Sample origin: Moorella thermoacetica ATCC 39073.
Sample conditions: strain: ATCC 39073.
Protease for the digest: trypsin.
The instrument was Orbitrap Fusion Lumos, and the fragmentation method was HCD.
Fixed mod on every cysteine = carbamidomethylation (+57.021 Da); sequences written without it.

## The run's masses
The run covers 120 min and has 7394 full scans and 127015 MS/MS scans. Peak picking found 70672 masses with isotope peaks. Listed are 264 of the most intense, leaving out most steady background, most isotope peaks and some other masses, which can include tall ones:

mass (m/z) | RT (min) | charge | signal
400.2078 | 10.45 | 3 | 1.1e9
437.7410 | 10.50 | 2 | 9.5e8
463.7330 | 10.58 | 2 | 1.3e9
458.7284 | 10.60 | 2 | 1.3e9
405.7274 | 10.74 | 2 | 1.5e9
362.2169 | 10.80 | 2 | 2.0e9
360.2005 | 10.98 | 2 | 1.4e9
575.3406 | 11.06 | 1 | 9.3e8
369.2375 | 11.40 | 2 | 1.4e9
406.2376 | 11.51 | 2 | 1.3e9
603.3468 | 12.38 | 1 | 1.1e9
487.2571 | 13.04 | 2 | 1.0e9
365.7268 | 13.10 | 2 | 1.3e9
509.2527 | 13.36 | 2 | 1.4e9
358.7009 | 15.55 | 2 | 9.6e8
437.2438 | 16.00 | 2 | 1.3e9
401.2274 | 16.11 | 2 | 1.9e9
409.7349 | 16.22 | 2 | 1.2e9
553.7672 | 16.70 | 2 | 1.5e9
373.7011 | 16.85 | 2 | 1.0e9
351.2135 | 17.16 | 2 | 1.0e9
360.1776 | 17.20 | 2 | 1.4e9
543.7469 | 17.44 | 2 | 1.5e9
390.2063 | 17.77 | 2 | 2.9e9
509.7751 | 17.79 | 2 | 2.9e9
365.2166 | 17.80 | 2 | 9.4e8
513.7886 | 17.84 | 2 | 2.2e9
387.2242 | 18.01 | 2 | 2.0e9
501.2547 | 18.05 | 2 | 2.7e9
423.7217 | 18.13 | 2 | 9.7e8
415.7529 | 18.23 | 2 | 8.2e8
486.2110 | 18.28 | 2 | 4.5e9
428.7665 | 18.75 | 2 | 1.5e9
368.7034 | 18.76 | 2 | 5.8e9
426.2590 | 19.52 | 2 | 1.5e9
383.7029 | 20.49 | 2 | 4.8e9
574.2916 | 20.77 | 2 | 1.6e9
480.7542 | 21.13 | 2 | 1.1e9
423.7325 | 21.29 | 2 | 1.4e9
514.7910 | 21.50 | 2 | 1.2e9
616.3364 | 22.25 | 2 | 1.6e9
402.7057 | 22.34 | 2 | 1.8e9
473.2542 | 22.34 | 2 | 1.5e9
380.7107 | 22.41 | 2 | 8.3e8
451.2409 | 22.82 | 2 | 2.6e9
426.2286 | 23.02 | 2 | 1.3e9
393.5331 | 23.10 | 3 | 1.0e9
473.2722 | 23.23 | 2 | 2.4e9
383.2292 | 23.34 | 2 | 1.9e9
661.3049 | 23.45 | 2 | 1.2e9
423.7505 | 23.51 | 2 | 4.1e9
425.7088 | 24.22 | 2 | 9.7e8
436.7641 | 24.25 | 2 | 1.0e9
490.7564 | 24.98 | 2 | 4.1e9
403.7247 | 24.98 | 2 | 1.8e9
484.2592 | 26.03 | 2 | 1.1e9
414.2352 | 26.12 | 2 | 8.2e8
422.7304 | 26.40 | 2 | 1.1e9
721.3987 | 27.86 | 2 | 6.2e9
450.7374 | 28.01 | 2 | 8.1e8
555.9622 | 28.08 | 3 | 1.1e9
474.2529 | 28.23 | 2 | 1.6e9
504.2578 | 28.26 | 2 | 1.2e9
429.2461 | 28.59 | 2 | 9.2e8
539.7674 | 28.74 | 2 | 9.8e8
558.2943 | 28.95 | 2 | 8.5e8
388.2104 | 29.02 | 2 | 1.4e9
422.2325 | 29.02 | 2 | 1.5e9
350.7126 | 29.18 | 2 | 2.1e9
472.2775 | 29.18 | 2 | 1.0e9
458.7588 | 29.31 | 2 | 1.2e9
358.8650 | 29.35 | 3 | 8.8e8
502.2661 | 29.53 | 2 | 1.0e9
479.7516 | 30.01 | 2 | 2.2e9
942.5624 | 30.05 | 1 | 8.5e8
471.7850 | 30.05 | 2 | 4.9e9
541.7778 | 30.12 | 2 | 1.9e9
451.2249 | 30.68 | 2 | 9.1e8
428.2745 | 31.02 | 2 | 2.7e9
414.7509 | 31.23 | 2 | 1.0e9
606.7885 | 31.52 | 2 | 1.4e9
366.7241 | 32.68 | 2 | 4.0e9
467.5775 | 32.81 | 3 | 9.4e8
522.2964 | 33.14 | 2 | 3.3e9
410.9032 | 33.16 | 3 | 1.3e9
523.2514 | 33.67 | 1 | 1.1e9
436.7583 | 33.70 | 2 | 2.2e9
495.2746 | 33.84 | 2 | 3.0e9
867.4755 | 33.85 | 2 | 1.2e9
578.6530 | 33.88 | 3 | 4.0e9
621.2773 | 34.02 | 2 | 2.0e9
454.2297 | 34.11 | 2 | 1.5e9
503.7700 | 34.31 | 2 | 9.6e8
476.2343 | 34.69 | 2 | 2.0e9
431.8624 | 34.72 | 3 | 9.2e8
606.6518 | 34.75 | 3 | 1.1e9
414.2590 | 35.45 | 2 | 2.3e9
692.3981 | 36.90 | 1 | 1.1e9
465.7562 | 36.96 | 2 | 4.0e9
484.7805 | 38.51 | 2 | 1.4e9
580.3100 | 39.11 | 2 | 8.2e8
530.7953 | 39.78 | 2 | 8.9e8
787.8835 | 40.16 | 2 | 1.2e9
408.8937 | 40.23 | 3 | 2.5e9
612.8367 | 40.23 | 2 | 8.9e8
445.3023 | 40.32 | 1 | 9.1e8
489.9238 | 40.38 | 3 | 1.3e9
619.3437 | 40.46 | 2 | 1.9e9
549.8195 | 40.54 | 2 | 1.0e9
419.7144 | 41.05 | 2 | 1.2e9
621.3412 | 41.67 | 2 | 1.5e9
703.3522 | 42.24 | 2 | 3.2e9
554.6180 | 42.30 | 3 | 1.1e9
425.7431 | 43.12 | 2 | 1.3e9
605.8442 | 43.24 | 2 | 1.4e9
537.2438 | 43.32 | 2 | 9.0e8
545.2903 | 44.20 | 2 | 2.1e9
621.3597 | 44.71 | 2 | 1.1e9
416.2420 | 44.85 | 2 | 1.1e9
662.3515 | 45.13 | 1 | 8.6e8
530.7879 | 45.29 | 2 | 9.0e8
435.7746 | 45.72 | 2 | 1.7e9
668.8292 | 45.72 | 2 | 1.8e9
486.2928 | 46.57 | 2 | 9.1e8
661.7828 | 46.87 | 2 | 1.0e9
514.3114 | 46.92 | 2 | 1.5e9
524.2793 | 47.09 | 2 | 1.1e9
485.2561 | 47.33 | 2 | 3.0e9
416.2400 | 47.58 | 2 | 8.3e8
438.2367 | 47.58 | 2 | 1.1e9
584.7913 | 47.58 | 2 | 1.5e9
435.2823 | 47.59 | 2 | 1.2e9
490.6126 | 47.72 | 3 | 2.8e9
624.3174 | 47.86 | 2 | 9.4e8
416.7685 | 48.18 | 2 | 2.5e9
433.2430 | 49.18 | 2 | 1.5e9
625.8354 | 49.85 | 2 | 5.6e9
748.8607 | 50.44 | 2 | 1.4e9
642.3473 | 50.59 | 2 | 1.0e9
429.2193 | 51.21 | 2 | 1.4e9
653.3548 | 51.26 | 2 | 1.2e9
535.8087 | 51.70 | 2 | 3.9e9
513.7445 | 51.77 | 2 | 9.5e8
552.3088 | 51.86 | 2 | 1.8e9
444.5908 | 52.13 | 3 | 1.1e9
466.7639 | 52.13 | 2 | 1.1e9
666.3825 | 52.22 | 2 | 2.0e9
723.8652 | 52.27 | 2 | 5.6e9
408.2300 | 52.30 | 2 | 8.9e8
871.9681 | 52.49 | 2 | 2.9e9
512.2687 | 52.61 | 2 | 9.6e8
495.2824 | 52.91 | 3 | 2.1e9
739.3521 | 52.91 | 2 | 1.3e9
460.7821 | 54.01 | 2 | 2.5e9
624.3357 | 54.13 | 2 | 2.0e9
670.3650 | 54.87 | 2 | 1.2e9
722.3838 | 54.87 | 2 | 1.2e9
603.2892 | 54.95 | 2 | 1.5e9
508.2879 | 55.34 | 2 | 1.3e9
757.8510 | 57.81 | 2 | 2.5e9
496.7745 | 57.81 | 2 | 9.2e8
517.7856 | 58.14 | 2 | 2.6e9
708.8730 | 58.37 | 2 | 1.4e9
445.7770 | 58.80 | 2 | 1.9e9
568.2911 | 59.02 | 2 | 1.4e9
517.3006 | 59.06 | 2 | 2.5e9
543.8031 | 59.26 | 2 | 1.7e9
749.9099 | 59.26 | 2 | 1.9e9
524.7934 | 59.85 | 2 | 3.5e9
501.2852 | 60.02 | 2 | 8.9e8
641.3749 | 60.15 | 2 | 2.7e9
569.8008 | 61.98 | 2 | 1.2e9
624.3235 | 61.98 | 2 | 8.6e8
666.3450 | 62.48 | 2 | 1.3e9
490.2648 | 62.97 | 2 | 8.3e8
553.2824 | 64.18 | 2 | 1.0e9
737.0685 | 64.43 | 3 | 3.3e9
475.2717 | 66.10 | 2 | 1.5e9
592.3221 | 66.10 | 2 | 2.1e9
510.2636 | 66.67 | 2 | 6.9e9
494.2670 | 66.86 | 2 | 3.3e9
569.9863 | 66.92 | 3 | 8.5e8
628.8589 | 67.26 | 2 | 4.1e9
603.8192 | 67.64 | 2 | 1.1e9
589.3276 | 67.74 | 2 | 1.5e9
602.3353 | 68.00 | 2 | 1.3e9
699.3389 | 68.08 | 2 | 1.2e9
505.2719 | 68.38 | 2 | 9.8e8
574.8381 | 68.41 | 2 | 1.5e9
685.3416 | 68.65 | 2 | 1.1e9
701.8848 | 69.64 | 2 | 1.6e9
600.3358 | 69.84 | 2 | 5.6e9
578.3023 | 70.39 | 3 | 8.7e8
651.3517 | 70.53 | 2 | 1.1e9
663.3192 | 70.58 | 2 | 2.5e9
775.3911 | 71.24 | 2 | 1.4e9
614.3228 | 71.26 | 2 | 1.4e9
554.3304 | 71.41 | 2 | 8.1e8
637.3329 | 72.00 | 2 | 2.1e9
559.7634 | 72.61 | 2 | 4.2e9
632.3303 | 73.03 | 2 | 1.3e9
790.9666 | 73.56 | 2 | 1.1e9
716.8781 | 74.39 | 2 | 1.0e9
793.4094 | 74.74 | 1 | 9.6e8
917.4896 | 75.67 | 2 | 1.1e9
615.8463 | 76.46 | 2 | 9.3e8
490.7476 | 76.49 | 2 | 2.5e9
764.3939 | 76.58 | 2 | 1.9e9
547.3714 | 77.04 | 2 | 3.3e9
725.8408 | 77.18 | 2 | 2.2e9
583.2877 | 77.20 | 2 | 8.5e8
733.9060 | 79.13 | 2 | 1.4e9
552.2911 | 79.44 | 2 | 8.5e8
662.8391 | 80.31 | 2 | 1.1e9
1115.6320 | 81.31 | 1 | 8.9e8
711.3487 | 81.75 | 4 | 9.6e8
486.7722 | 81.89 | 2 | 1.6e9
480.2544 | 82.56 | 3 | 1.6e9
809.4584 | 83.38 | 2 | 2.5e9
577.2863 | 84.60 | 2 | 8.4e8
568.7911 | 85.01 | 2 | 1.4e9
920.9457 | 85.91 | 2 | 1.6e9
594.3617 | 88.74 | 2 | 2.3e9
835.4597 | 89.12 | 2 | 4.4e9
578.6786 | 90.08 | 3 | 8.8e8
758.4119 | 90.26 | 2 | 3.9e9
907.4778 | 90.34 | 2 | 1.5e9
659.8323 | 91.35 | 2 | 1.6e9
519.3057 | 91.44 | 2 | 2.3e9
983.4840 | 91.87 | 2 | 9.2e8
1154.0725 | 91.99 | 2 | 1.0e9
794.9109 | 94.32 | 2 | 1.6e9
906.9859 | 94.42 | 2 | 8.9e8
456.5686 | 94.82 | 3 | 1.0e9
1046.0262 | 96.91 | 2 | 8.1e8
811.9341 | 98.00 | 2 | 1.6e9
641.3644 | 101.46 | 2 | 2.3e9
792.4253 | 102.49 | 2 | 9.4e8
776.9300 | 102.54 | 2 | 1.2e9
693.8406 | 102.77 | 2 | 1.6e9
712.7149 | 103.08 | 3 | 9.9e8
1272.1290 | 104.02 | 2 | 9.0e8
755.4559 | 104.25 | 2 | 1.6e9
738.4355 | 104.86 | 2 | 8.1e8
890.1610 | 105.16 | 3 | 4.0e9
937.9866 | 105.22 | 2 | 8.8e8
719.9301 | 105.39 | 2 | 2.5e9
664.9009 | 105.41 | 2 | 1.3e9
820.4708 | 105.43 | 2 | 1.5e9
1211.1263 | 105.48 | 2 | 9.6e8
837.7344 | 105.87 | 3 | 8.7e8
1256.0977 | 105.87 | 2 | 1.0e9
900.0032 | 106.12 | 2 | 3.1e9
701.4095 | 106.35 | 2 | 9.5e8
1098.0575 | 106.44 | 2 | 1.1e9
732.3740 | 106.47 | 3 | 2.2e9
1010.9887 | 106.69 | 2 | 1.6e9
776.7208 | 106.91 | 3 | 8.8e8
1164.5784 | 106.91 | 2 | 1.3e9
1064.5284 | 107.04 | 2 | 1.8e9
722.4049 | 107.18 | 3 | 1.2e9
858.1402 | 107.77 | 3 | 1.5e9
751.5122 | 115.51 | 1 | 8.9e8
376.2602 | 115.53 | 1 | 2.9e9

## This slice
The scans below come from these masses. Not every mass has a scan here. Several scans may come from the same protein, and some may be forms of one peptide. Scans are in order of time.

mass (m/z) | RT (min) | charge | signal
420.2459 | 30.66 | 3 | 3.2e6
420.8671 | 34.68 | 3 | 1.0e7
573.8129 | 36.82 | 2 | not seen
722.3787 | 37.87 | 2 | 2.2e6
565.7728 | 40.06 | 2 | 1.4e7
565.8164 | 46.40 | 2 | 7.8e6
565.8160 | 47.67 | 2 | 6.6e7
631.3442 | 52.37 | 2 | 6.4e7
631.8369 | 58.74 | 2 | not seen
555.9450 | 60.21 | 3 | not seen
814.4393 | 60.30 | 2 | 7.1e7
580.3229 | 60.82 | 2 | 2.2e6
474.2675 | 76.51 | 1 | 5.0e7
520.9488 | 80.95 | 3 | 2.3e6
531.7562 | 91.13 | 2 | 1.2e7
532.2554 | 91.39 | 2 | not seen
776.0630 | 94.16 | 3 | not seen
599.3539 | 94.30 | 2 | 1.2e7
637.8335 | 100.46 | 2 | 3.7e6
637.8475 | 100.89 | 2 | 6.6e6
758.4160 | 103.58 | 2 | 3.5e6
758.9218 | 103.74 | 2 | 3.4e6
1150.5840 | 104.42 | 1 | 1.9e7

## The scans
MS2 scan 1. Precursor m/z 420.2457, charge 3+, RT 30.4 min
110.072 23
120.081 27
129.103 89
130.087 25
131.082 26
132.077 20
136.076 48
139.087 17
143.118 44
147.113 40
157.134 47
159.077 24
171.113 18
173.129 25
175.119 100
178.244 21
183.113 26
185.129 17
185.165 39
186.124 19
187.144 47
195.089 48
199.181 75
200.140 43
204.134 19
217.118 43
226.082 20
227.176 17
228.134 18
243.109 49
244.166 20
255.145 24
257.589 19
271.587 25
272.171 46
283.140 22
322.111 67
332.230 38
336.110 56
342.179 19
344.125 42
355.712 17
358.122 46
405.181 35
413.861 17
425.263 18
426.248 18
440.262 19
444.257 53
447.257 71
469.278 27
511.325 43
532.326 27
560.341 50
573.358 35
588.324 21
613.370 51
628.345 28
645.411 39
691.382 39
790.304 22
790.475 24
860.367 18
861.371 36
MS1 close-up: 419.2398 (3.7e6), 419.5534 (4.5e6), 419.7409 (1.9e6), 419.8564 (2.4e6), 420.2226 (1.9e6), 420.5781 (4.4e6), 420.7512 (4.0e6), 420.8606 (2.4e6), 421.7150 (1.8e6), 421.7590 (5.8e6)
Peptide call: LINQVMLDGKK, probability 99%
Peak labels: 129.103: y1-H2O, 199.181: a2, 447.257: y4, 560.341: y5, 147.113: y1, 691.382: y6, 332.230: y3, 469.278: b4, 130.087: y1-NH3, 227.176: b2

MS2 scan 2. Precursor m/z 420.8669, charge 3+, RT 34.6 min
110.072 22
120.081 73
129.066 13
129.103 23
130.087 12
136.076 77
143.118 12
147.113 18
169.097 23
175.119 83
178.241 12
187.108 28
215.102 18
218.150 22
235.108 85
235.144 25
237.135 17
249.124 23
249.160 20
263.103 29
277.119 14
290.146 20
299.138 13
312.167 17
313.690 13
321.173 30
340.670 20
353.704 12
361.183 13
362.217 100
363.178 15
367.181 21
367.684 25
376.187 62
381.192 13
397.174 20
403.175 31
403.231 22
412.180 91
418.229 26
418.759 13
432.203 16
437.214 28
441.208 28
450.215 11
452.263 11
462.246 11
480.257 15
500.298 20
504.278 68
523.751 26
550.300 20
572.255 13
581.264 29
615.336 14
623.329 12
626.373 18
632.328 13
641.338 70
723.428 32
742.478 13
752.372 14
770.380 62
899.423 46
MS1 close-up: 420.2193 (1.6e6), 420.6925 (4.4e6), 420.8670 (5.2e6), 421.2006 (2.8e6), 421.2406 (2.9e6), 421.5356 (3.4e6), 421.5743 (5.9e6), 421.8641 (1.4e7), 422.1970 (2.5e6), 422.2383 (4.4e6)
Peptide call: VDFEEHTLDR, probability 99%
Peak labels: 175.119: y1, 120.081: immonium F, 641.338: y5, 504.278: y4, 770.380: y6, 899.423: y7, 321.173: y5^2, 581.264: y9^2, 187.108: a2, 441.208: y7-H2O^2, 523.751: y8^2, 110.072: immonium H, 403.231: y3, 290.146: y2, 215.102: b2, 312.167: y5-H2O^2, 752.372: y6-H2O, 572.255: y9-H2O^2, 623.329: y5-H2O, 450.215: y7^2
Likely interfering peptide: VHGSVFDVAEAK [z=3] - 147.113: y1, 218.150: y2, 237.135: b2, 381.192: b4, 418.229: y4, 480.257: b5, 632.328: y6

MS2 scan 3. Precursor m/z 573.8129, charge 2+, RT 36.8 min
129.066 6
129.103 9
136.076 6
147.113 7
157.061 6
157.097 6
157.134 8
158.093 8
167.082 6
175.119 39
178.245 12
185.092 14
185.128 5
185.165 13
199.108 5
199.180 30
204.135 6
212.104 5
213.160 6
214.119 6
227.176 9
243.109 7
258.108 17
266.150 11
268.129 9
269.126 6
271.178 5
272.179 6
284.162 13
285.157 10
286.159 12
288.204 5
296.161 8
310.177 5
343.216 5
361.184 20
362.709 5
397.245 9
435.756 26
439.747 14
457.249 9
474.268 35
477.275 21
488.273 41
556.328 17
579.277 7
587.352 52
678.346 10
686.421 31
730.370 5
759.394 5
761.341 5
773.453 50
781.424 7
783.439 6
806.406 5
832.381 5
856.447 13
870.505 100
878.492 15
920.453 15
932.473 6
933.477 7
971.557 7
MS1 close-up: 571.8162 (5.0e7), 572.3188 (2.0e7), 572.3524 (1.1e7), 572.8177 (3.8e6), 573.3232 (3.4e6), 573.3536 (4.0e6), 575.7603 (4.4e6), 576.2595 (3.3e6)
Relative to scan 1, the neutral mass is about 112.10 Da lighter. The peaks in common include that scan's b2 and y1. Shifted by that mass: scan 1's y6 to 579.277 (y5 here).
Peptide call: LINQVM[Oxidation]LDGK, probability 90%
Peak labels: 199.180: a2, 920.453: y8, 678.346: y6, 227.176: b2, 129.103: y1-H2O, 147.113: y1, 579.277: y5, 204.135: y2, 806.406: y7

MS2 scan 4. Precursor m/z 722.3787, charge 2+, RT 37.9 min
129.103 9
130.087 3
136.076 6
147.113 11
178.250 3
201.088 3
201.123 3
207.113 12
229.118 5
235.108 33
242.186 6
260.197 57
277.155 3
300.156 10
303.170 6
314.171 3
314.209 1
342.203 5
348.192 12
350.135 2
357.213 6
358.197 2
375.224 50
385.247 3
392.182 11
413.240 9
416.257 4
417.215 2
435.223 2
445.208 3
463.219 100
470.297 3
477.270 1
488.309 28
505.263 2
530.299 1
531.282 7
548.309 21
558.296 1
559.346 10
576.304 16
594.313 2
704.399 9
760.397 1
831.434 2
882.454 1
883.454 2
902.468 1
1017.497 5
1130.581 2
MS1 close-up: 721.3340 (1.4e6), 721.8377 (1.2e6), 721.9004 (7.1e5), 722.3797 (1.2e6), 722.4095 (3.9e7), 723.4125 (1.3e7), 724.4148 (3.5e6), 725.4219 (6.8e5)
Peptide call: AELIDAANNTGGAVK, probability 90%
Peak labels: 147.113: y1, 129.103: y1-H2O, 357.213: y4-NH3, 1017.497: y11, 201.088: b2, 130.087: y1-NH3, 314.171: b3, 1130.581: y12, 831.434: y9, 902.468: y10, 760.397: y8

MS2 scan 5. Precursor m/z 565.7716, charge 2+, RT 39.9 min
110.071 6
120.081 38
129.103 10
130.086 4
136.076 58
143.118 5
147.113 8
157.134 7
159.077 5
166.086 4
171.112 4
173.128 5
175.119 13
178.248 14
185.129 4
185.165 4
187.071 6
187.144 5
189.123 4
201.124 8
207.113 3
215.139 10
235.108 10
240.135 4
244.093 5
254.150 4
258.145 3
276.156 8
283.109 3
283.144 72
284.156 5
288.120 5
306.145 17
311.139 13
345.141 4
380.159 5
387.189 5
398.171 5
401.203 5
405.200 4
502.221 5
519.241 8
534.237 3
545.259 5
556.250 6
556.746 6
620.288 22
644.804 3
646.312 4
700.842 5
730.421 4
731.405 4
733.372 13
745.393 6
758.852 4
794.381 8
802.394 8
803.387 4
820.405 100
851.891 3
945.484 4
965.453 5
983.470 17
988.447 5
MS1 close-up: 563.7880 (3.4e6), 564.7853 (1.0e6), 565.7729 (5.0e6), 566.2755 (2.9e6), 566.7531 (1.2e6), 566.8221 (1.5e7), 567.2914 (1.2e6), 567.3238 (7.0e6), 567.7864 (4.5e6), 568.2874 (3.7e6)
Peptide call: FYSLTNEEK, probability 99%
Peak labels: 820.405: y7, 283.144: a2, 136.076: immonium Y, 120.081: immonium F, 620.288: y5, 983.470: y8, 733.372: y6, 311.139: b2, 215.139: internal-LT, 129.103: y1-H2O, 201.124: internal-SL, 276.156: y2, 802.394: y7-H2O, 147.113: y1, 519.241: y4, 187.144: internal-LT-CO, 387.189: y3-H2O, 965.453: y8-H2O, 173.128: internal-SL-CO, 398.171: b3, 244.093: internal-NE, 380.159: b3-H2O, 405.200: y3, 345.141: internal-TNE, 130.086: y1-NH3, 258.145: y2-H2O

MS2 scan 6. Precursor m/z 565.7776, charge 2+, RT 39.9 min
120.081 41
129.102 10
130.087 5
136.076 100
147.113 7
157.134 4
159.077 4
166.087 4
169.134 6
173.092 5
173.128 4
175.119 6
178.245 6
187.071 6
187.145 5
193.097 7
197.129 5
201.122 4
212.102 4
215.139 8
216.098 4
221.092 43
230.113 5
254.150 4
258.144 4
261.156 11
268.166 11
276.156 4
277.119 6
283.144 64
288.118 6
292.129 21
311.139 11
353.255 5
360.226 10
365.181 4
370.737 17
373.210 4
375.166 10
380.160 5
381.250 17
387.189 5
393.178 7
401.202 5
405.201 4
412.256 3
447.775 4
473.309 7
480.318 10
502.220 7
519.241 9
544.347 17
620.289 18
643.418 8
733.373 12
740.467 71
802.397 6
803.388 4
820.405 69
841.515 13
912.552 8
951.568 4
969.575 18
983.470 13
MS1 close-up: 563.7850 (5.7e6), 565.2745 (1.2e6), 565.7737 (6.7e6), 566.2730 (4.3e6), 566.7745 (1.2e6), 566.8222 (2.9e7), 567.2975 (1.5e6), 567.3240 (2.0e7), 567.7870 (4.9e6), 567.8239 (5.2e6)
The same precursor as scan 5 and at about the same time. Recurring here: scan 5's y1, y2, y3, y4, y5, y6, y7 and y8.
Peptide call: FYSLTNEEK, probability 90%
Peak labels: 136.076: immonium Y, 820.405: y7, 283.144: a2, 120.081: immonium F, 620.289: y5, 983.470: y8, 733.373: y6, 311.139: b2, 129.102: y1-H2O, 519.241: y4, 215.139: internal-LT, 502.220: y4-NH3, 147.113: y1, 802.397: y7-H2O, 387.189: y3-H2O, 380.160: b3-H2O, 130.087: y1-NH3, 197.129: internal-LT-H2O, 187.145: internal-LT-CO, 276.156: y2, 173.128: internal-SL-CO, 258.144: y2-H2O, 201.122: internal-SL, 405.201: y3, 216.098: internal-TN

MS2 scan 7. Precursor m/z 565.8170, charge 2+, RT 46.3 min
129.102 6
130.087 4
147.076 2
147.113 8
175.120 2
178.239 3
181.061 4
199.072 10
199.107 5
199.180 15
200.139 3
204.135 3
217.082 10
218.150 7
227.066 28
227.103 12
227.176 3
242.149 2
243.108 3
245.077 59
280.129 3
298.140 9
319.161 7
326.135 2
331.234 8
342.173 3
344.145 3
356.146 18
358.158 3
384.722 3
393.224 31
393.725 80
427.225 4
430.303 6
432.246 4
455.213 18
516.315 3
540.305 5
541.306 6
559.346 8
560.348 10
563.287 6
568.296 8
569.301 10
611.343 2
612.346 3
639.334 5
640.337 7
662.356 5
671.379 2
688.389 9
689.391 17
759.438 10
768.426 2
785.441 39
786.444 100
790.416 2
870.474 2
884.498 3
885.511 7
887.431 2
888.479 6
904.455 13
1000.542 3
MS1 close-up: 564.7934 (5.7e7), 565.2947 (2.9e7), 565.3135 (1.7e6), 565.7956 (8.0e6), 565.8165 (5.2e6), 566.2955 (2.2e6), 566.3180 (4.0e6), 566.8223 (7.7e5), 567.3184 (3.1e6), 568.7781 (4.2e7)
Compared with scan 3, this peptide measures about 15.99 Da lighter. Recurring here: that scan's b2, y1 and y2. Shifted by that mass: scan 3's y5 to 563.287, y6 to 662.356, y7 to 790.416, y8 to 904.455.
Peptide call: LINQVMLDGK, probability 90%
Peak labels: 199.180: a2, 904.455: y8, 147.113: y1, 319.161: y3, 129.102: y1-H2O, 563.287: y5, 662.356: y6, 130.087: y1-NH3, 432.246: y4, 204.135: y2, 227.176: b2, 790.416: y7, 887.431: y8-NH3
Likely interfering peptide: EDVPEEVLAK [z=2] - 218.150: y2, 245.077: b2, 331.234: y3, 344.145: b3, 430.303: y4, 559.346: y5, 688.389: y6, 785.441: y7

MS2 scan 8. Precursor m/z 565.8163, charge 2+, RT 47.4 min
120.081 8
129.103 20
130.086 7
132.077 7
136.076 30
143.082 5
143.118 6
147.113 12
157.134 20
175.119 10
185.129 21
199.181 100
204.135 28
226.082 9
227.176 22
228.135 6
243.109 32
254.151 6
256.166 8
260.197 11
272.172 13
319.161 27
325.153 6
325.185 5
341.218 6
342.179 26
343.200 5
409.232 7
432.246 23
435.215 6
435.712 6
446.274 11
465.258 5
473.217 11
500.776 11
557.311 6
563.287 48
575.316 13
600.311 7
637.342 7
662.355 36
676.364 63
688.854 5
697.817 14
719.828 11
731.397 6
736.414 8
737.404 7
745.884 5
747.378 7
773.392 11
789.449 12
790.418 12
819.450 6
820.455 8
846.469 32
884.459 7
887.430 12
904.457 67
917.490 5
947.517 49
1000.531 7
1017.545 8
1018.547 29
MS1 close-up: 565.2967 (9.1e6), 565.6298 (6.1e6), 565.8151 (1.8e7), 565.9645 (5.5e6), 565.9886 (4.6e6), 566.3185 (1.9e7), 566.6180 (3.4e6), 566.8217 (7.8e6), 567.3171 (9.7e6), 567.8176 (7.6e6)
The same precursor as scan 7. The peaks in common include that scan's y1, y2, y3, y4, y5, y6, y7 and y8.
Peptide call: LINQVMLDGK, probability 99%
Peak labels: 199.181: a2, 904.457: y8, 563.287: y5, 662.355: y6, 243.109: internal-NQ, 204.135: y2, 319.161: y3, 342.179: internal-NQV, 432.246: y4, 227.176: b2, 129.103: y1-H2O, 147.113: y1, 887.430: y8-NH3, 790.418: y7, 473.217: internal-NQVM, 773.392: y7-NH3, 1017.545: y9, 130.086: y1-NH3, 228.135: internal-IN, 341.218: b3

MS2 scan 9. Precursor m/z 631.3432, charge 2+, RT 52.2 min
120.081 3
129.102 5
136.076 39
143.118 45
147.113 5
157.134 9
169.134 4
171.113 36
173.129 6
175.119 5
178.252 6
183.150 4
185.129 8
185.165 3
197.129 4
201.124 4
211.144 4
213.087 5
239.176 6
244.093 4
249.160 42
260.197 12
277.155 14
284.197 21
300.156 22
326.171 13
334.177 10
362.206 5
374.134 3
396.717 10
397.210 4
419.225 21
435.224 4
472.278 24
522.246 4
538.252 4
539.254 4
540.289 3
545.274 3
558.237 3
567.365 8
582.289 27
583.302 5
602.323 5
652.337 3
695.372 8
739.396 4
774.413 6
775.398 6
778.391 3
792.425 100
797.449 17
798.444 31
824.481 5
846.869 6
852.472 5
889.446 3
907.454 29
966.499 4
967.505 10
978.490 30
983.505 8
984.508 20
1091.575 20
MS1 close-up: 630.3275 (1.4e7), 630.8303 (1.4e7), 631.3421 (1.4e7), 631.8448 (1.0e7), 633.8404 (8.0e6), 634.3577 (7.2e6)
Peptide call: AVLADPLYGNTK, probability 99%
Peak labels: 792.425: y7, 143.118: a2, 249.160: internal-LY-CO, 136.076: immonium Y, 171.113: b2, 978.490: y9, 907.454: y8, 582.289: y5, 300.156: internal-LAD, 419.225: y4, 284.197: b3, 1091.575: y10, 277.155: internal-LY, 326.171: internal-DPL, 396.717: y7^2, 334.177: internal-LYG, 157.134: internal-LA-CO, 185.129: internal-LA, 695.372: y6, 775.398: y7-NH3, 774.413: y7-H2O, 213.087: internal-DP, 147.113: y1, 362.206: y3, 129.102: y1-H2O, 211.144: internal-PL, 183.150: internal-PL-CO, 397.210: internal-LADP, 545.274: internal-PLYGN, 889.446: y8-H2O

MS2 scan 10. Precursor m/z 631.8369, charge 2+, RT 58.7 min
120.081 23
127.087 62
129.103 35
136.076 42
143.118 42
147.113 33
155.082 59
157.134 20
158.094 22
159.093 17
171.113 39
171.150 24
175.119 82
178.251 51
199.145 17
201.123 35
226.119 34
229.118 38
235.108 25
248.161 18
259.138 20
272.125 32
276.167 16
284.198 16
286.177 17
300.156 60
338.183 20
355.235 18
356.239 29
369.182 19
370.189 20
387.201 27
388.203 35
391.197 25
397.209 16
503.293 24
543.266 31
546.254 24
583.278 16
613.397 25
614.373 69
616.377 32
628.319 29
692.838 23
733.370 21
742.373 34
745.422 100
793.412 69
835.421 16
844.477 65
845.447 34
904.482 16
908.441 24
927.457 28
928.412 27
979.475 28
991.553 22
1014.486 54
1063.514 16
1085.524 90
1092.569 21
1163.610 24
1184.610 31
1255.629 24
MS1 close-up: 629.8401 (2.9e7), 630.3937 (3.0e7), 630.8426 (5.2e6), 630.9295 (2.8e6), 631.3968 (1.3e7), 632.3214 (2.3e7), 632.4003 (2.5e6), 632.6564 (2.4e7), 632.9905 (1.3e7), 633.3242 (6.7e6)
Relative to scan 9, the neutral mass is about 0.99 Da heavier. The peaks in common include scan 9's b2, b3 and y1. Moved by the same mass, divided by the ion's charge: scan 9's y5 to 583.278, y7 to 793.412, y7^2 to 397.209, y8 to 908.441, y9 to 979.475.
Peptide call: AVLADPLYGN[Deamidated]TK, probability 95%
Peak labels: 793.412: y7, 143.118: a2, 136.076: immonium Y, 171.113: b2, 129.103: y1-H2O, 388.203: y7-H2O^2, 147.113: y1, 979.475: y9, 908.441: y8, 1092.569: y10, 248.161: y2, 355.235: b4, 583.278: y5, 284.198: b3, 397.209: y7^2

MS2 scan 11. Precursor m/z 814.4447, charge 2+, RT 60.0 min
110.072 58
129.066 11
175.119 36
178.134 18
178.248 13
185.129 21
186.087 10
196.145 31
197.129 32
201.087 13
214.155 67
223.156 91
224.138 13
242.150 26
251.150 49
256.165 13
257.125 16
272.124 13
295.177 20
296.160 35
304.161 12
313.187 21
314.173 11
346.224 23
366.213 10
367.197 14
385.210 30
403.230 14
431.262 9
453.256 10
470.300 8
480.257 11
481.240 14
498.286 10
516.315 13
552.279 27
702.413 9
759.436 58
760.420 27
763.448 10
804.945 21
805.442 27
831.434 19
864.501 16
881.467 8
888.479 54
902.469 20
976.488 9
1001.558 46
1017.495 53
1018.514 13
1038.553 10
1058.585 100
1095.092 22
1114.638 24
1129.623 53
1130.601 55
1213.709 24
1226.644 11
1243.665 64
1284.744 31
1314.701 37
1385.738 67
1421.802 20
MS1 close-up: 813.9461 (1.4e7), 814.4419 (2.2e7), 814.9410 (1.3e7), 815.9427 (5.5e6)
Peptide call: QIAANAGLEGSVIVER picked at isotope +1, probability 90%
Peak labels: 1058.585: y10, 214.155: a2, 1385.738: y14, 1243.665: y12, 759.436: y7, 888.479: y8, 1129.623: y11, 1001.558: y9, 1314.701: y13, 175.119: y1, 296.160: b3-NH3, 805.442: prec-H2O^2 13C, 552.279: b6-NH3, 242.150: b2, 313.187: b3, 804.945: prec-H2O^2, 295.177: b3-H2O, 257.125: internal-AAN, 481.240: b5-NH3, 367.197: b4-NH3, 403.230: y3, 224.138: b2-H2O, 516.315: y4, 304.161: y2, 1226.644: y12-NH3, 129.066: internal-AG, 480.257: b5-H2O, 366.213: b4-H2O, 186.087: internal-AN, 702.413: y6
Likely interfering peptide: LAAELIDAANNTGGAVK [z=2] - 185.129: b2, 256.165: b3, 385.210: b4, 431.262: y5, 831.434: y9, 902.469: y10, 1017.495: y11

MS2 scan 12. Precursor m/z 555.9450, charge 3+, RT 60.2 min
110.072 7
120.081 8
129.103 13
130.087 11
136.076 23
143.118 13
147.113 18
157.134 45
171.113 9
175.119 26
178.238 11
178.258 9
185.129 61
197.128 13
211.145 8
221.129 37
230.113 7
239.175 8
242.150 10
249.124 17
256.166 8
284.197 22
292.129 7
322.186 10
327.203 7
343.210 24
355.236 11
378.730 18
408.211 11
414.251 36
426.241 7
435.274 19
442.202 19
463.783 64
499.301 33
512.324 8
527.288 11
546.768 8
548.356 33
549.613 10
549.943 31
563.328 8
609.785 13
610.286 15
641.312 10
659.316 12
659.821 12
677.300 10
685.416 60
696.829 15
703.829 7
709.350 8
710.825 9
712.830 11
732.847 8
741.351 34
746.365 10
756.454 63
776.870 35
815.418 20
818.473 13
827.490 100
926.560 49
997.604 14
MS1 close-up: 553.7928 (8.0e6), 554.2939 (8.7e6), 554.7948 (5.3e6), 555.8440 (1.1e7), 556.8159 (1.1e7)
Peptide call: LAAELIDAANNTGGAVK and a potassium ion in place of a proton (+37.956 Da), position not fixed by the fragments, probability 35%
Peak labels: 185.129: b2, 157.134: a2, 776.870: y16^2, 741.351: y15^2, 549.943: prec-H2O^3, 147.113: y1, 696.829: y14-H2O^2, 129.103: y1-H2O, 130.087: y1-NH3, 641.312: y13^2, 732.847: y15-NH3^2, 256.166: b3

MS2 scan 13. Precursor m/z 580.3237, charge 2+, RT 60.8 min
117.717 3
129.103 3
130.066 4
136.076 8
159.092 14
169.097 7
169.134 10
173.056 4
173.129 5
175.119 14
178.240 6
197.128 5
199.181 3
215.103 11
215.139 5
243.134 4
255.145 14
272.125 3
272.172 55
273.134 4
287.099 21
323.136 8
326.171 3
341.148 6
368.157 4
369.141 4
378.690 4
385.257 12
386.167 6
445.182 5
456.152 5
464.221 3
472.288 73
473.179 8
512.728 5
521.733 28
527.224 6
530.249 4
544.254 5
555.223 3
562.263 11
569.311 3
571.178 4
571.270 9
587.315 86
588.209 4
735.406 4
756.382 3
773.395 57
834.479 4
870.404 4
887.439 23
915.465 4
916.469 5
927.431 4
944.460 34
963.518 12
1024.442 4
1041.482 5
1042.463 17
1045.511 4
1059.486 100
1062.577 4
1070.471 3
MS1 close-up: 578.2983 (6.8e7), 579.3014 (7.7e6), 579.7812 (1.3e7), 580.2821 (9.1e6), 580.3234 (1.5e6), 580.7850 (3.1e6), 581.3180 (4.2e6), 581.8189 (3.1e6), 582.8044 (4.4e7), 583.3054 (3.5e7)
Peptide call: PVEVFEQALK, probability 30%
Peak labels: 963.518: y8, 169.134: a2, 197.128: b2, 735.406: y6, 1062.577: y9, 834.479: y7, 129.103: y1-H2O, 326.171: b3

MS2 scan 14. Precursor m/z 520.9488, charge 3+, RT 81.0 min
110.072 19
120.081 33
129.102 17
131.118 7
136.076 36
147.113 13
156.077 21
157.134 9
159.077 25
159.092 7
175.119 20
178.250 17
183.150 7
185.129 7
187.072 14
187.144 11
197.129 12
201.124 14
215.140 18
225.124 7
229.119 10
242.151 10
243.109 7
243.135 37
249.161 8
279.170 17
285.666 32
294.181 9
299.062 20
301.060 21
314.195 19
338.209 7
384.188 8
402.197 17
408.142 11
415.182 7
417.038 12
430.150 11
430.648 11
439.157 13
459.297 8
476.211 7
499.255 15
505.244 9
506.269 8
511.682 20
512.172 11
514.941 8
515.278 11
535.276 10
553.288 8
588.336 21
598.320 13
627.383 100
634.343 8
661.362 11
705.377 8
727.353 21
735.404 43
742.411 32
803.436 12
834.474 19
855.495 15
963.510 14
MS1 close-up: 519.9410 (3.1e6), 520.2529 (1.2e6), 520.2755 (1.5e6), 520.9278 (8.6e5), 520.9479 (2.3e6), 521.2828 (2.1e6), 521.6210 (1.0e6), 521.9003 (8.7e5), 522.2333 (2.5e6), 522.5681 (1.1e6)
Peptide call: TGKDPVEVFEQALK, probability 99%
Peak labels: 735.404: y6, 120.081: immonium F, 285.666: y5-H2O^2, 159.077: b2, 588.336: y5, 834.474: y7, 129.102: y1-H2O, 402.197: b4, 499.255: b5, 963.510: y8, 147.113: y1, 598.320: b6, 515.278: prec-NH3^3, 459.297: y4, 514.941: prec-H2O^3, 384.188: b4-H2O, 476.211: internal-FEQA
Likely interfering peptide: DALDPLLER [z=2] - 175.119: y1, 187.072: b2, 415.182: b4, 627.383: y5, 742.411: y6, 855.495: y7

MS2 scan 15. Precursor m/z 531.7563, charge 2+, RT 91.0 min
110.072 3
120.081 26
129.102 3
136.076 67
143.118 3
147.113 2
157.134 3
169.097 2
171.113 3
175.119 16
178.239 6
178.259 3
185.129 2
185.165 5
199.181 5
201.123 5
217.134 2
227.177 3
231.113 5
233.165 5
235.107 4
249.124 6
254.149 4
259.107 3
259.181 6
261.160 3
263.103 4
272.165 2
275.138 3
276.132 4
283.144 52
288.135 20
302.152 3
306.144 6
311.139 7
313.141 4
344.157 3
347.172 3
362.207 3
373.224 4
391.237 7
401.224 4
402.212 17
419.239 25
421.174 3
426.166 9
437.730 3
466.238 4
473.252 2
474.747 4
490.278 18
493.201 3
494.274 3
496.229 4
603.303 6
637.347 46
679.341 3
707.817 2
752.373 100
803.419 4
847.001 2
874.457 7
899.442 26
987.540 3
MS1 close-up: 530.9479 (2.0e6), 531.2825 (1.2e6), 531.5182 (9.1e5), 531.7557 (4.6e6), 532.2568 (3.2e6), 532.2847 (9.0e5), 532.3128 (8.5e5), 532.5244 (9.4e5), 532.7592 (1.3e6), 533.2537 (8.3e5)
Peptide call: YFDFAPFR, probability 99%
Peak labels: 752.373: y6, 136.076: immonium Y, 283.144: a2, 637.347: y5, 899.442: y7, 120.081: immonium F, 419.239: y3, 490.278: y4, 402.212: y3-NH3, 175.119: y1, 426.166: b3, 311.139: b2, 263.103: internal-FD, 235.107: internal-FD-CO, 473.252: y4-NH3, 169.097: internal-AP
Likely interfering peptide: EFDLVIASIHSGFR [z=3] - 466.238: y4, 603.303: y5, 803.419: y7, 874.457: y8, 987.540: y9

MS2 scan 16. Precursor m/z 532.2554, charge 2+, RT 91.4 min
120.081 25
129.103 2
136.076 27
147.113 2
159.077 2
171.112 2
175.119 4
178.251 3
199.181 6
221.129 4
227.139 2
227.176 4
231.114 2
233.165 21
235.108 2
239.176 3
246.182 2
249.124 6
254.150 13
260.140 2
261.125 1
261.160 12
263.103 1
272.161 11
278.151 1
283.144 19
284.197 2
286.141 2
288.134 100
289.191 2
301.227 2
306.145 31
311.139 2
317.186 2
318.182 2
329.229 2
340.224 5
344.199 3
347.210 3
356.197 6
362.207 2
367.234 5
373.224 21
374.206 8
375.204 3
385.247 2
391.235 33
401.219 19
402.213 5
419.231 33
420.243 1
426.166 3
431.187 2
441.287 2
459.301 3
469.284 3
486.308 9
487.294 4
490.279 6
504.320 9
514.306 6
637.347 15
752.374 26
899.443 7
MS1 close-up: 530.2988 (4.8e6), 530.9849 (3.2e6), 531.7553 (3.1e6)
Peptide call: YFDFAPFR picked at isotope +1, probability 85%
Peak labels: 136.076: immonium Y, 752.374: y6, 120.081: immonium F, 283.144: a2, 637.347: y5, 899.443: y7, 490.279: y4, 402.213: y3-NH3, 175.119: y1, 426.166: b3, 311.139: b2

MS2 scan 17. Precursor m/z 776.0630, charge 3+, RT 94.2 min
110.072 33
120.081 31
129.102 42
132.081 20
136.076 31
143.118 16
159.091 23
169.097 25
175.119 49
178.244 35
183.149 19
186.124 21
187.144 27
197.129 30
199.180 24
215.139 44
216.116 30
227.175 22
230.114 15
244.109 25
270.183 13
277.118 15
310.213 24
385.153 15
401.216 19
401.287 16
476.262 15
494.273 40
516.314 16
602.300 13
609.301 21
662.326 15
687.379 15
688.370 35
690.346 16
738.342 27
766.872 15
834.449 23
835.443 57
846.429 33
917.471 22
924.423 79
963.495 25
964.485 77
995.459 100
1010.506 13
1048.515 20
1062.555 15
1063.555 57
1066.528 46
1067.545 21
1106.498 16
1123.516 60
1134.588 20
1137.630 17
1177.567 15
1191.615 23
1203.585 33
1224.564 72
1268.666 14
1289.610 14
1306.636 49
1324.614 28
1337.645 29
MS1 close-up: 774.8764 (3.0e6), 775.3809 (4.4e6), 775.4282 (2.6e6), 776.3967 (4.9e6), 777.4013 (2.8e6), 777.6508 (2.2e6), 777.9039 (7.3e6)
Peptide call: GKEEIAFAYLHGSFLGEGPFR picked at isotope +1, probability 90%
Peak labels: 175.119: y1, 1066.528: y10, 846.429: b8, 1203.585: y11, 110.072: immonium H, 120.081: immonium F, 136.076: immonium Y, 169.097: b2-NH3, 186.124: b2, 1048.515: y10-H2O, 476.262: y4, 662.326: y6, 602.300: y11^2

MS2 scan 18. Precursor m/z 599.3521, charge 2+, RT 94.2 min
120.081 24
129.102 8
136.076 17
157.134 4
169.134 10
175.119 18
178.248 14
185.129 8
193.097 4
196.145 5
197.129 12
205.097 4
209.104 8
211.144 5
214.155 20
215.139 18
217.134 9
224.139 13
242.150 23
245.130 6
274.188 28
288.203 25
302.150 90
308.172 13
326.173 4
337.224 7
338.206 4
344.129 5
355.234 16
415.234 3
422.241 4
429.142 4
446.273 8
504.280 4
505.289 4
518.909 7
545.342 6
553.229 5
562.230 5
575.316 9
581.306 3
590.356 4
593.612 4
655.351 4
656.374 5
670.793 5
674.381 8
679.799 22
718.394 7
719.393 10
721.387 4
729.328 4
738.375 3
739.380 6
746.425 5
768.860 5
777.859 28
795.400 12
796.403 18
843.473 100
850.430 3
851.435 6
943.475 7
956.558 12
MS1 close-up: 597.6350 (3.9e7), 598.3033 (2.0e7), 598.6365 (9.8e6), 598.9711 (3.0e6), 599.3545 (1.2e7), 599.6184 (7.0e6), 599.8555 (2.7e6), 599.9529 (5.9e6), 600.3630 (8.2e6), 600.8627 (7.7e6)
Peptide call: QLIPFPIDVR, probability 95%
Peak labels: 843.473: y7, 274.188: y2, 120.081: immonium F, 242.150: b2, 214.155: a2, 175.119: y1, 355.234: b3, 224.139: b2-H2O, 956.558: y8, 337.224: b3-H2O, 746.425: y6, 422.241: y7^2, 326.173: internal-PID, 338.206: b3-NH3

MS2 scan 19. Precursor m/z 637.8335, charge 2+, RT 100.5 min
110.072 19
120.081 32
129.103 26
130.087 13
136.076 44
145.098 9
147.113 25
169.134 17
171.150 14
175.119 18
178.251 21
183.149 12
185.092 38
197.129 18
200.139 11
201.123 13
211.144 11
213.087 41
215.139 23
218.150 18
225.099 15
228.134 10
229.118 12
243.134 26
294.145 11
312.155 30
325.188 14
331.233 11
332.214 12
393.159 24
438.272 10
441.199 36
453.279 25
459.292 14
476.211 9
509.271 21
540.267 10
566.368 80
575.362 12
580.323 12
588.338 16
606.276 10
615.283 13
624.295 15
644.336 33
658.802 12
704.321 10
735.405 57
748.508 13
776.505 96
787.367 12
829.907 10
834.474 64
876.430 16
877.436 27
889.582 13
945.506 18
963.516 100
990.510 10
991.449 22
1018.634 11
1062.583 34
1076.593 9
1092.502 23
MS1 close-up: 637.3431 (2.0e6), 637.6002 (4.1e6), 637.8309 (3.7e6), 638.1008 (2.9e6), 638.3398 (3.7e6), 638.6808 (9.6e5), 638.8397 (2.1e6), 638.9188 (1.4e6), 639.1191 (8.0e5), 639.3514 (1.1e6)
Relative to scan 14, the neutral mass is about 286.17 Da lighter. Shared peaks include scan 14's y1, y4, y5, y6, y7 and y8. Moved by the same mass: scan 14's b5 to 213.087 (b2 here), b6 to 312.155 (b3 here).
Peptide call: DPVEVFEQALK, probability 90% / DPVEVFEQLAK, probability 5%
The peaks leave doubt about the order of one residue pair.
Peak labels for the first candidate: 963.516: y8, 834.474: y7, 735.405: y6, 213.087: b2, 185.092: a2, 441.199: b4, 1062.583: y9, 120.081: immonium F, 312.155: b3, 129.103: y1-H2O, 147.113: y1, 945.506: y8-H2O, 588.338: y5, 459.292: y4, 130.087: y1-NH3, 580.323: y10^2, 294.145: b3-H2O, 331.233: y3, 540.267: b5, 476.211: internal-FEQA

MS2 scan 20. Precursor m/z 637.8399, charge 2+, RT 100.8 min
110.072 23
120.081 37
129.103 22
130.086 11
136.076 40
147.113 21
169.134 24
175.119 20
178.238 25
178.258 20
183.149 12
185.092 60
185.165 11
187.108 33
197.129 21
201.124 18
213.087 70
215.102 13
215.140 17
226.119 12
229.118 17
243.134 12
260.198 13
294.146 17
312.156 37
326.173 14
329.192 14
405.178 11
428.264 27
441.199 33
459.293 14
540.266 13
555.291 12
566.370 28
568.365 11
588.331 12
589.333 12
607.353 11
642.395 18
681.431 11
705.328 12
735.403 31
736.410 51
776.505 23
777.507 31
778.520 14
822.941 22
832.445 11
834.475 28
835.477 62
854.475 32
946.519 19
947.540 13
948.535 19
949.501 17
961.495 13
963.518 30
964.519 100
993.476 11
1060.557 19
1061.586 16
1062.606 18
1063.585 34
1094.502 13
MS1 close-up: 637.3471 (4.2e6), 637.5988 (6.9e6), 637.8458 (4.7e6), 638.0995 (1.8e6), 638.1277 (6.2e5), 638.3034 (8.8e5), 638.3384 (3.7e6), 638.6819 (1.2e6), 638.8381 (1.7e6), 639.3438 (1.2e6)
Same precursor as scan 19 and at about the same time. The peaks in common include scan 19's b4, b5, y1, y4, y5, y6, y7 and y8.
Peptide call: DPVEVFEQALK, probability 90%
Peak labels: 213.087: b2, 185.092: a2, 120.081: immonium F, 312.156: b3, 441.199: b4, 735.403: y6, 963.518: y8, 834.475: y7, 129.103: y1-H2O, 147.113: y1, 294.146: b3-H2O, 326.173: internal-PVE, 459.293: y4, 540.266: b5, 260.198: y2, 588.331: y5, 405.178: internal-FEQ, 130.086: y1-NH3

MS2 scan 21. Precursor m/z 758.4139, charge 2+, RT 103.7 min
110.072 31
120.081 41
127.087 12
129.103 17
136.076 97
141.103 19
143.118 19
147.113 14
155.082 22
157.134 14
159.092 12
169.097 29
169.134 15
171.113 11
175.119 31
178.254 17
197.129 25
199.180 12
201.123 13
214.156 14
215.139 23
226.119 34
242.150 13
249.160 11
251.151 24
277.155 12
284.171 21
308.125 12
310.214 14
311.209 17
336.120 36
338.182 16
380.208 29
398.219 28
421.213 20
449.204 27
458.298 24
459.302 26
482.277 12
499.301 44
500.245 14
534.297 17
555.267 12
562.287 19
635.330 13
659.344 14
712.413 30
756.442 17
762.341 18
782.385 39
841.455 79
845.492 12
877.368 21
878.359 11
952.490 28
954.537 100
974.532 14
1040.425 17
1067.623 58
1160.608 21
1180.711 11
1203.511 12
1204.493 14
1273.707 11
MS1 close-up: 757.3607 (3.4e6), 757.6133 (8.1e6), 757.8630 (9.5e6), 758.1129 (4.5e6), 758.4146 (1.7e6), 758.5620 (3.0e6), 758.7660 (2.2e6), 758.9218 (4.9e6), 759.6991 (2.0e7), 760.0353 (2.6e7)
Peptide call: N[Deamidated]GYLLIENVPNIR, probability 98%
Peak labels: 954.537: y8, 136.076: immonium Y, 841.455: y7, 1067.623: y9, 499.301: y4, 336.120: b3, 175.119: y1, 712.413: y6, 449.204: b4, 562.287: b5, 534.297: a5, 308.125: a3, 482.277: y4-NH3, 1180.711: y10

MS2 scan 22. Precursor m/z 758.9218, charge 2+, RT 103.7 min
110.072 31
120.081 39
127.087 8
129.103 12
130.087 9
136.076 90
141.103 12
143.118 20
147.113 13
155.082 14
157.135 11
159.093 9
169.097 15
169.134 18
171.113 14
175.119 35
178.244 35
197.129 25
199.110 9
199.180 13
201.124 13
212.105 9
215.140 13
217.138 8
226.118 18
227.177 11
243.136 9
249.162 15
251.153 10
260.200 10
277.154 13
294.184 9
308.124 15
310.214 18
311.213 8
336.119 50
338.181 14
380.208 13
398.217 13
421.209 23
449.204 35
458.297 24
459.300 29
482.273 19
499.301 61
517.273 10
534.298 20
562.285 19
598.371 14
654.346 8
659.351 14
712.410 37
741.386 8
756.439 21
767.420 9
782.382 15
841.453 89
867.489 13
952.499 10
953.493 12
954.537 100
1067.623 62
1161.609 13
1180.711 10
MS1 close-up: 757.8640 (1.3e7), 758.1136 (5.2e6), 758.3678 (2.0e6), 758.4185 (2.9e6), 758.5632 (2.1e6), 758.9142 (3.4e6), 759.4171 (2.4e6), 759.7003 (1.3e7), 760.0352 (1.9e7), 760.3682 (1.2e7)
Peptide call: N[Deamidated]GYLLIENVPNIR picked at isotope +1, probability 90%
Peak labels: 954.537: y8, 136.076: immonium Y, 841.453: y7, 1067.623: y9, 499.301: y4, 336.119: b3, 712.410: y6, 449.204: b4, 175.119: y1, 197.129: internal-VP, 421.209: a4, 482.273: y4-NH3, 562.285: b5, 169.134: internal-VP-CO, 308.124: a3, 249.162: internal-YL-CO, 598.371: y5, 199.180: internal-LL-CO, 277.154: internal-YL, 215.140: internal-IE-CO, 227.177: internal-LL, 1180.711: y10, 243.136: internal-IE, 212.105: internal-PN

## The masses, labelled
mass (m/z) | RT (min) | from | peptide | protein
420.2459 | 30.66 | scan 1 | LINQVMLDGKK | rpsG
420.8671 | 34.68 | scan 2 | VDFEEHTLDR | DNA polymerase, beta-like region (Q2RM19)
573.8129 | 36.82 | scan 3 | LINQVM[Oxidation]LDGK | rpsG
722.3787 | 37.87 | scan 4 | AELIDAANNTGGAVK | rpsG
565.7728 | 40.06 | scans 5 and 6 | FYSLTNEEK | DNA polymerase, beta-like region (Q2RM19)
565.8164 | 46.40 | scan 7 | LINQVMLDGK | rpsG
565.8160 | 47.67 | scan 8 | LINQVMLDGK | rpsG
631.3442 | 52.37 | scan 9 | AVLADPLYGNTK | rpsG
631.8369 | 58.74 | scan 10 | AVLADPLYGN[Deamidated]TK | rpsG
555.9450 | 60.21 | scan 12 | LAAELIDAANNTGGAVK and a potassium ion in place of a proton (+37.956 Da), position not fixed by the fragments (only a guess) | rpsG, if the peptide is right
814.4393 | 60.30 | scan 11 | QIAANAGLEGSVIVER picked at isotope +1 | groEL1
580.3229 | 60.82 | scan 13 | PVEVFEQALK (only a guess) | rpsG, if the peptide is right
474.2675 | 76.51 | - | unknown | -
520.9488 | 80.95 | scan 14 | TGKDPVEVFEQALK | rpsG
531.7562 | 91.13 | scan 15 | YFDFAPFR | DNA polymerase, beta-like region (Q2RM19)
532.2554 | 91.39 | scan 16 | YFDFAPFR picked at isotope +1 | DNA polymerase, beta-like region (Q2RM19)
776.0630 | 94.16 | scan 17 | GKEEIAFAYLHGSFLGEGPFR picked at isotope +1 | DNA polymerase, beta-like region (Q2RM19)
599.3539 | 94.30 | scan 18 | QLIPFPIDVR | DNA polymerase, beta-like region (Q2RM19)
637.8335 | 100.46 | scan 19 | DPVEVFEQALK | rpsG
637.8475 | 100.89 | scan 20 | DPVEVFEQALK | rpsG
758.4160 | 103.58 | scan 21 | N[Deamidated]GYLLIENVPNIR | DNA polymerase, beta-like region (Q2RM19)
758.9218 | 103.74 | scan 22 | N[Deamidated]GYLLIENVPNIR picked at isotope +1 | DNA polymerase, beta-like region (Q2RM19)
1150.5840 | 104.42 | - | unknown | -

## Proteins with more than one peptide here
- Scans 1, 3, 4, 7, 8, 9, 10, 14, 19 and 20: 6 peptides of Small ribosomal subunit protein uS7 (rpsG, Q2RFP3). These scans cover residues 11-22, 26-36, 54-67 and 122-136 of its 156 residues. Scans 12 and 13 may belong here too.
- Scans 2, 5, 6, 15, 16, 17, 18, 21 and 22: 6 peptides of DNA polymerase, beta-like region (Moth_0185, Q2RM19). These scans cover residues 12-20, 33-53, 83-92 and 108-138 of its 150 residues.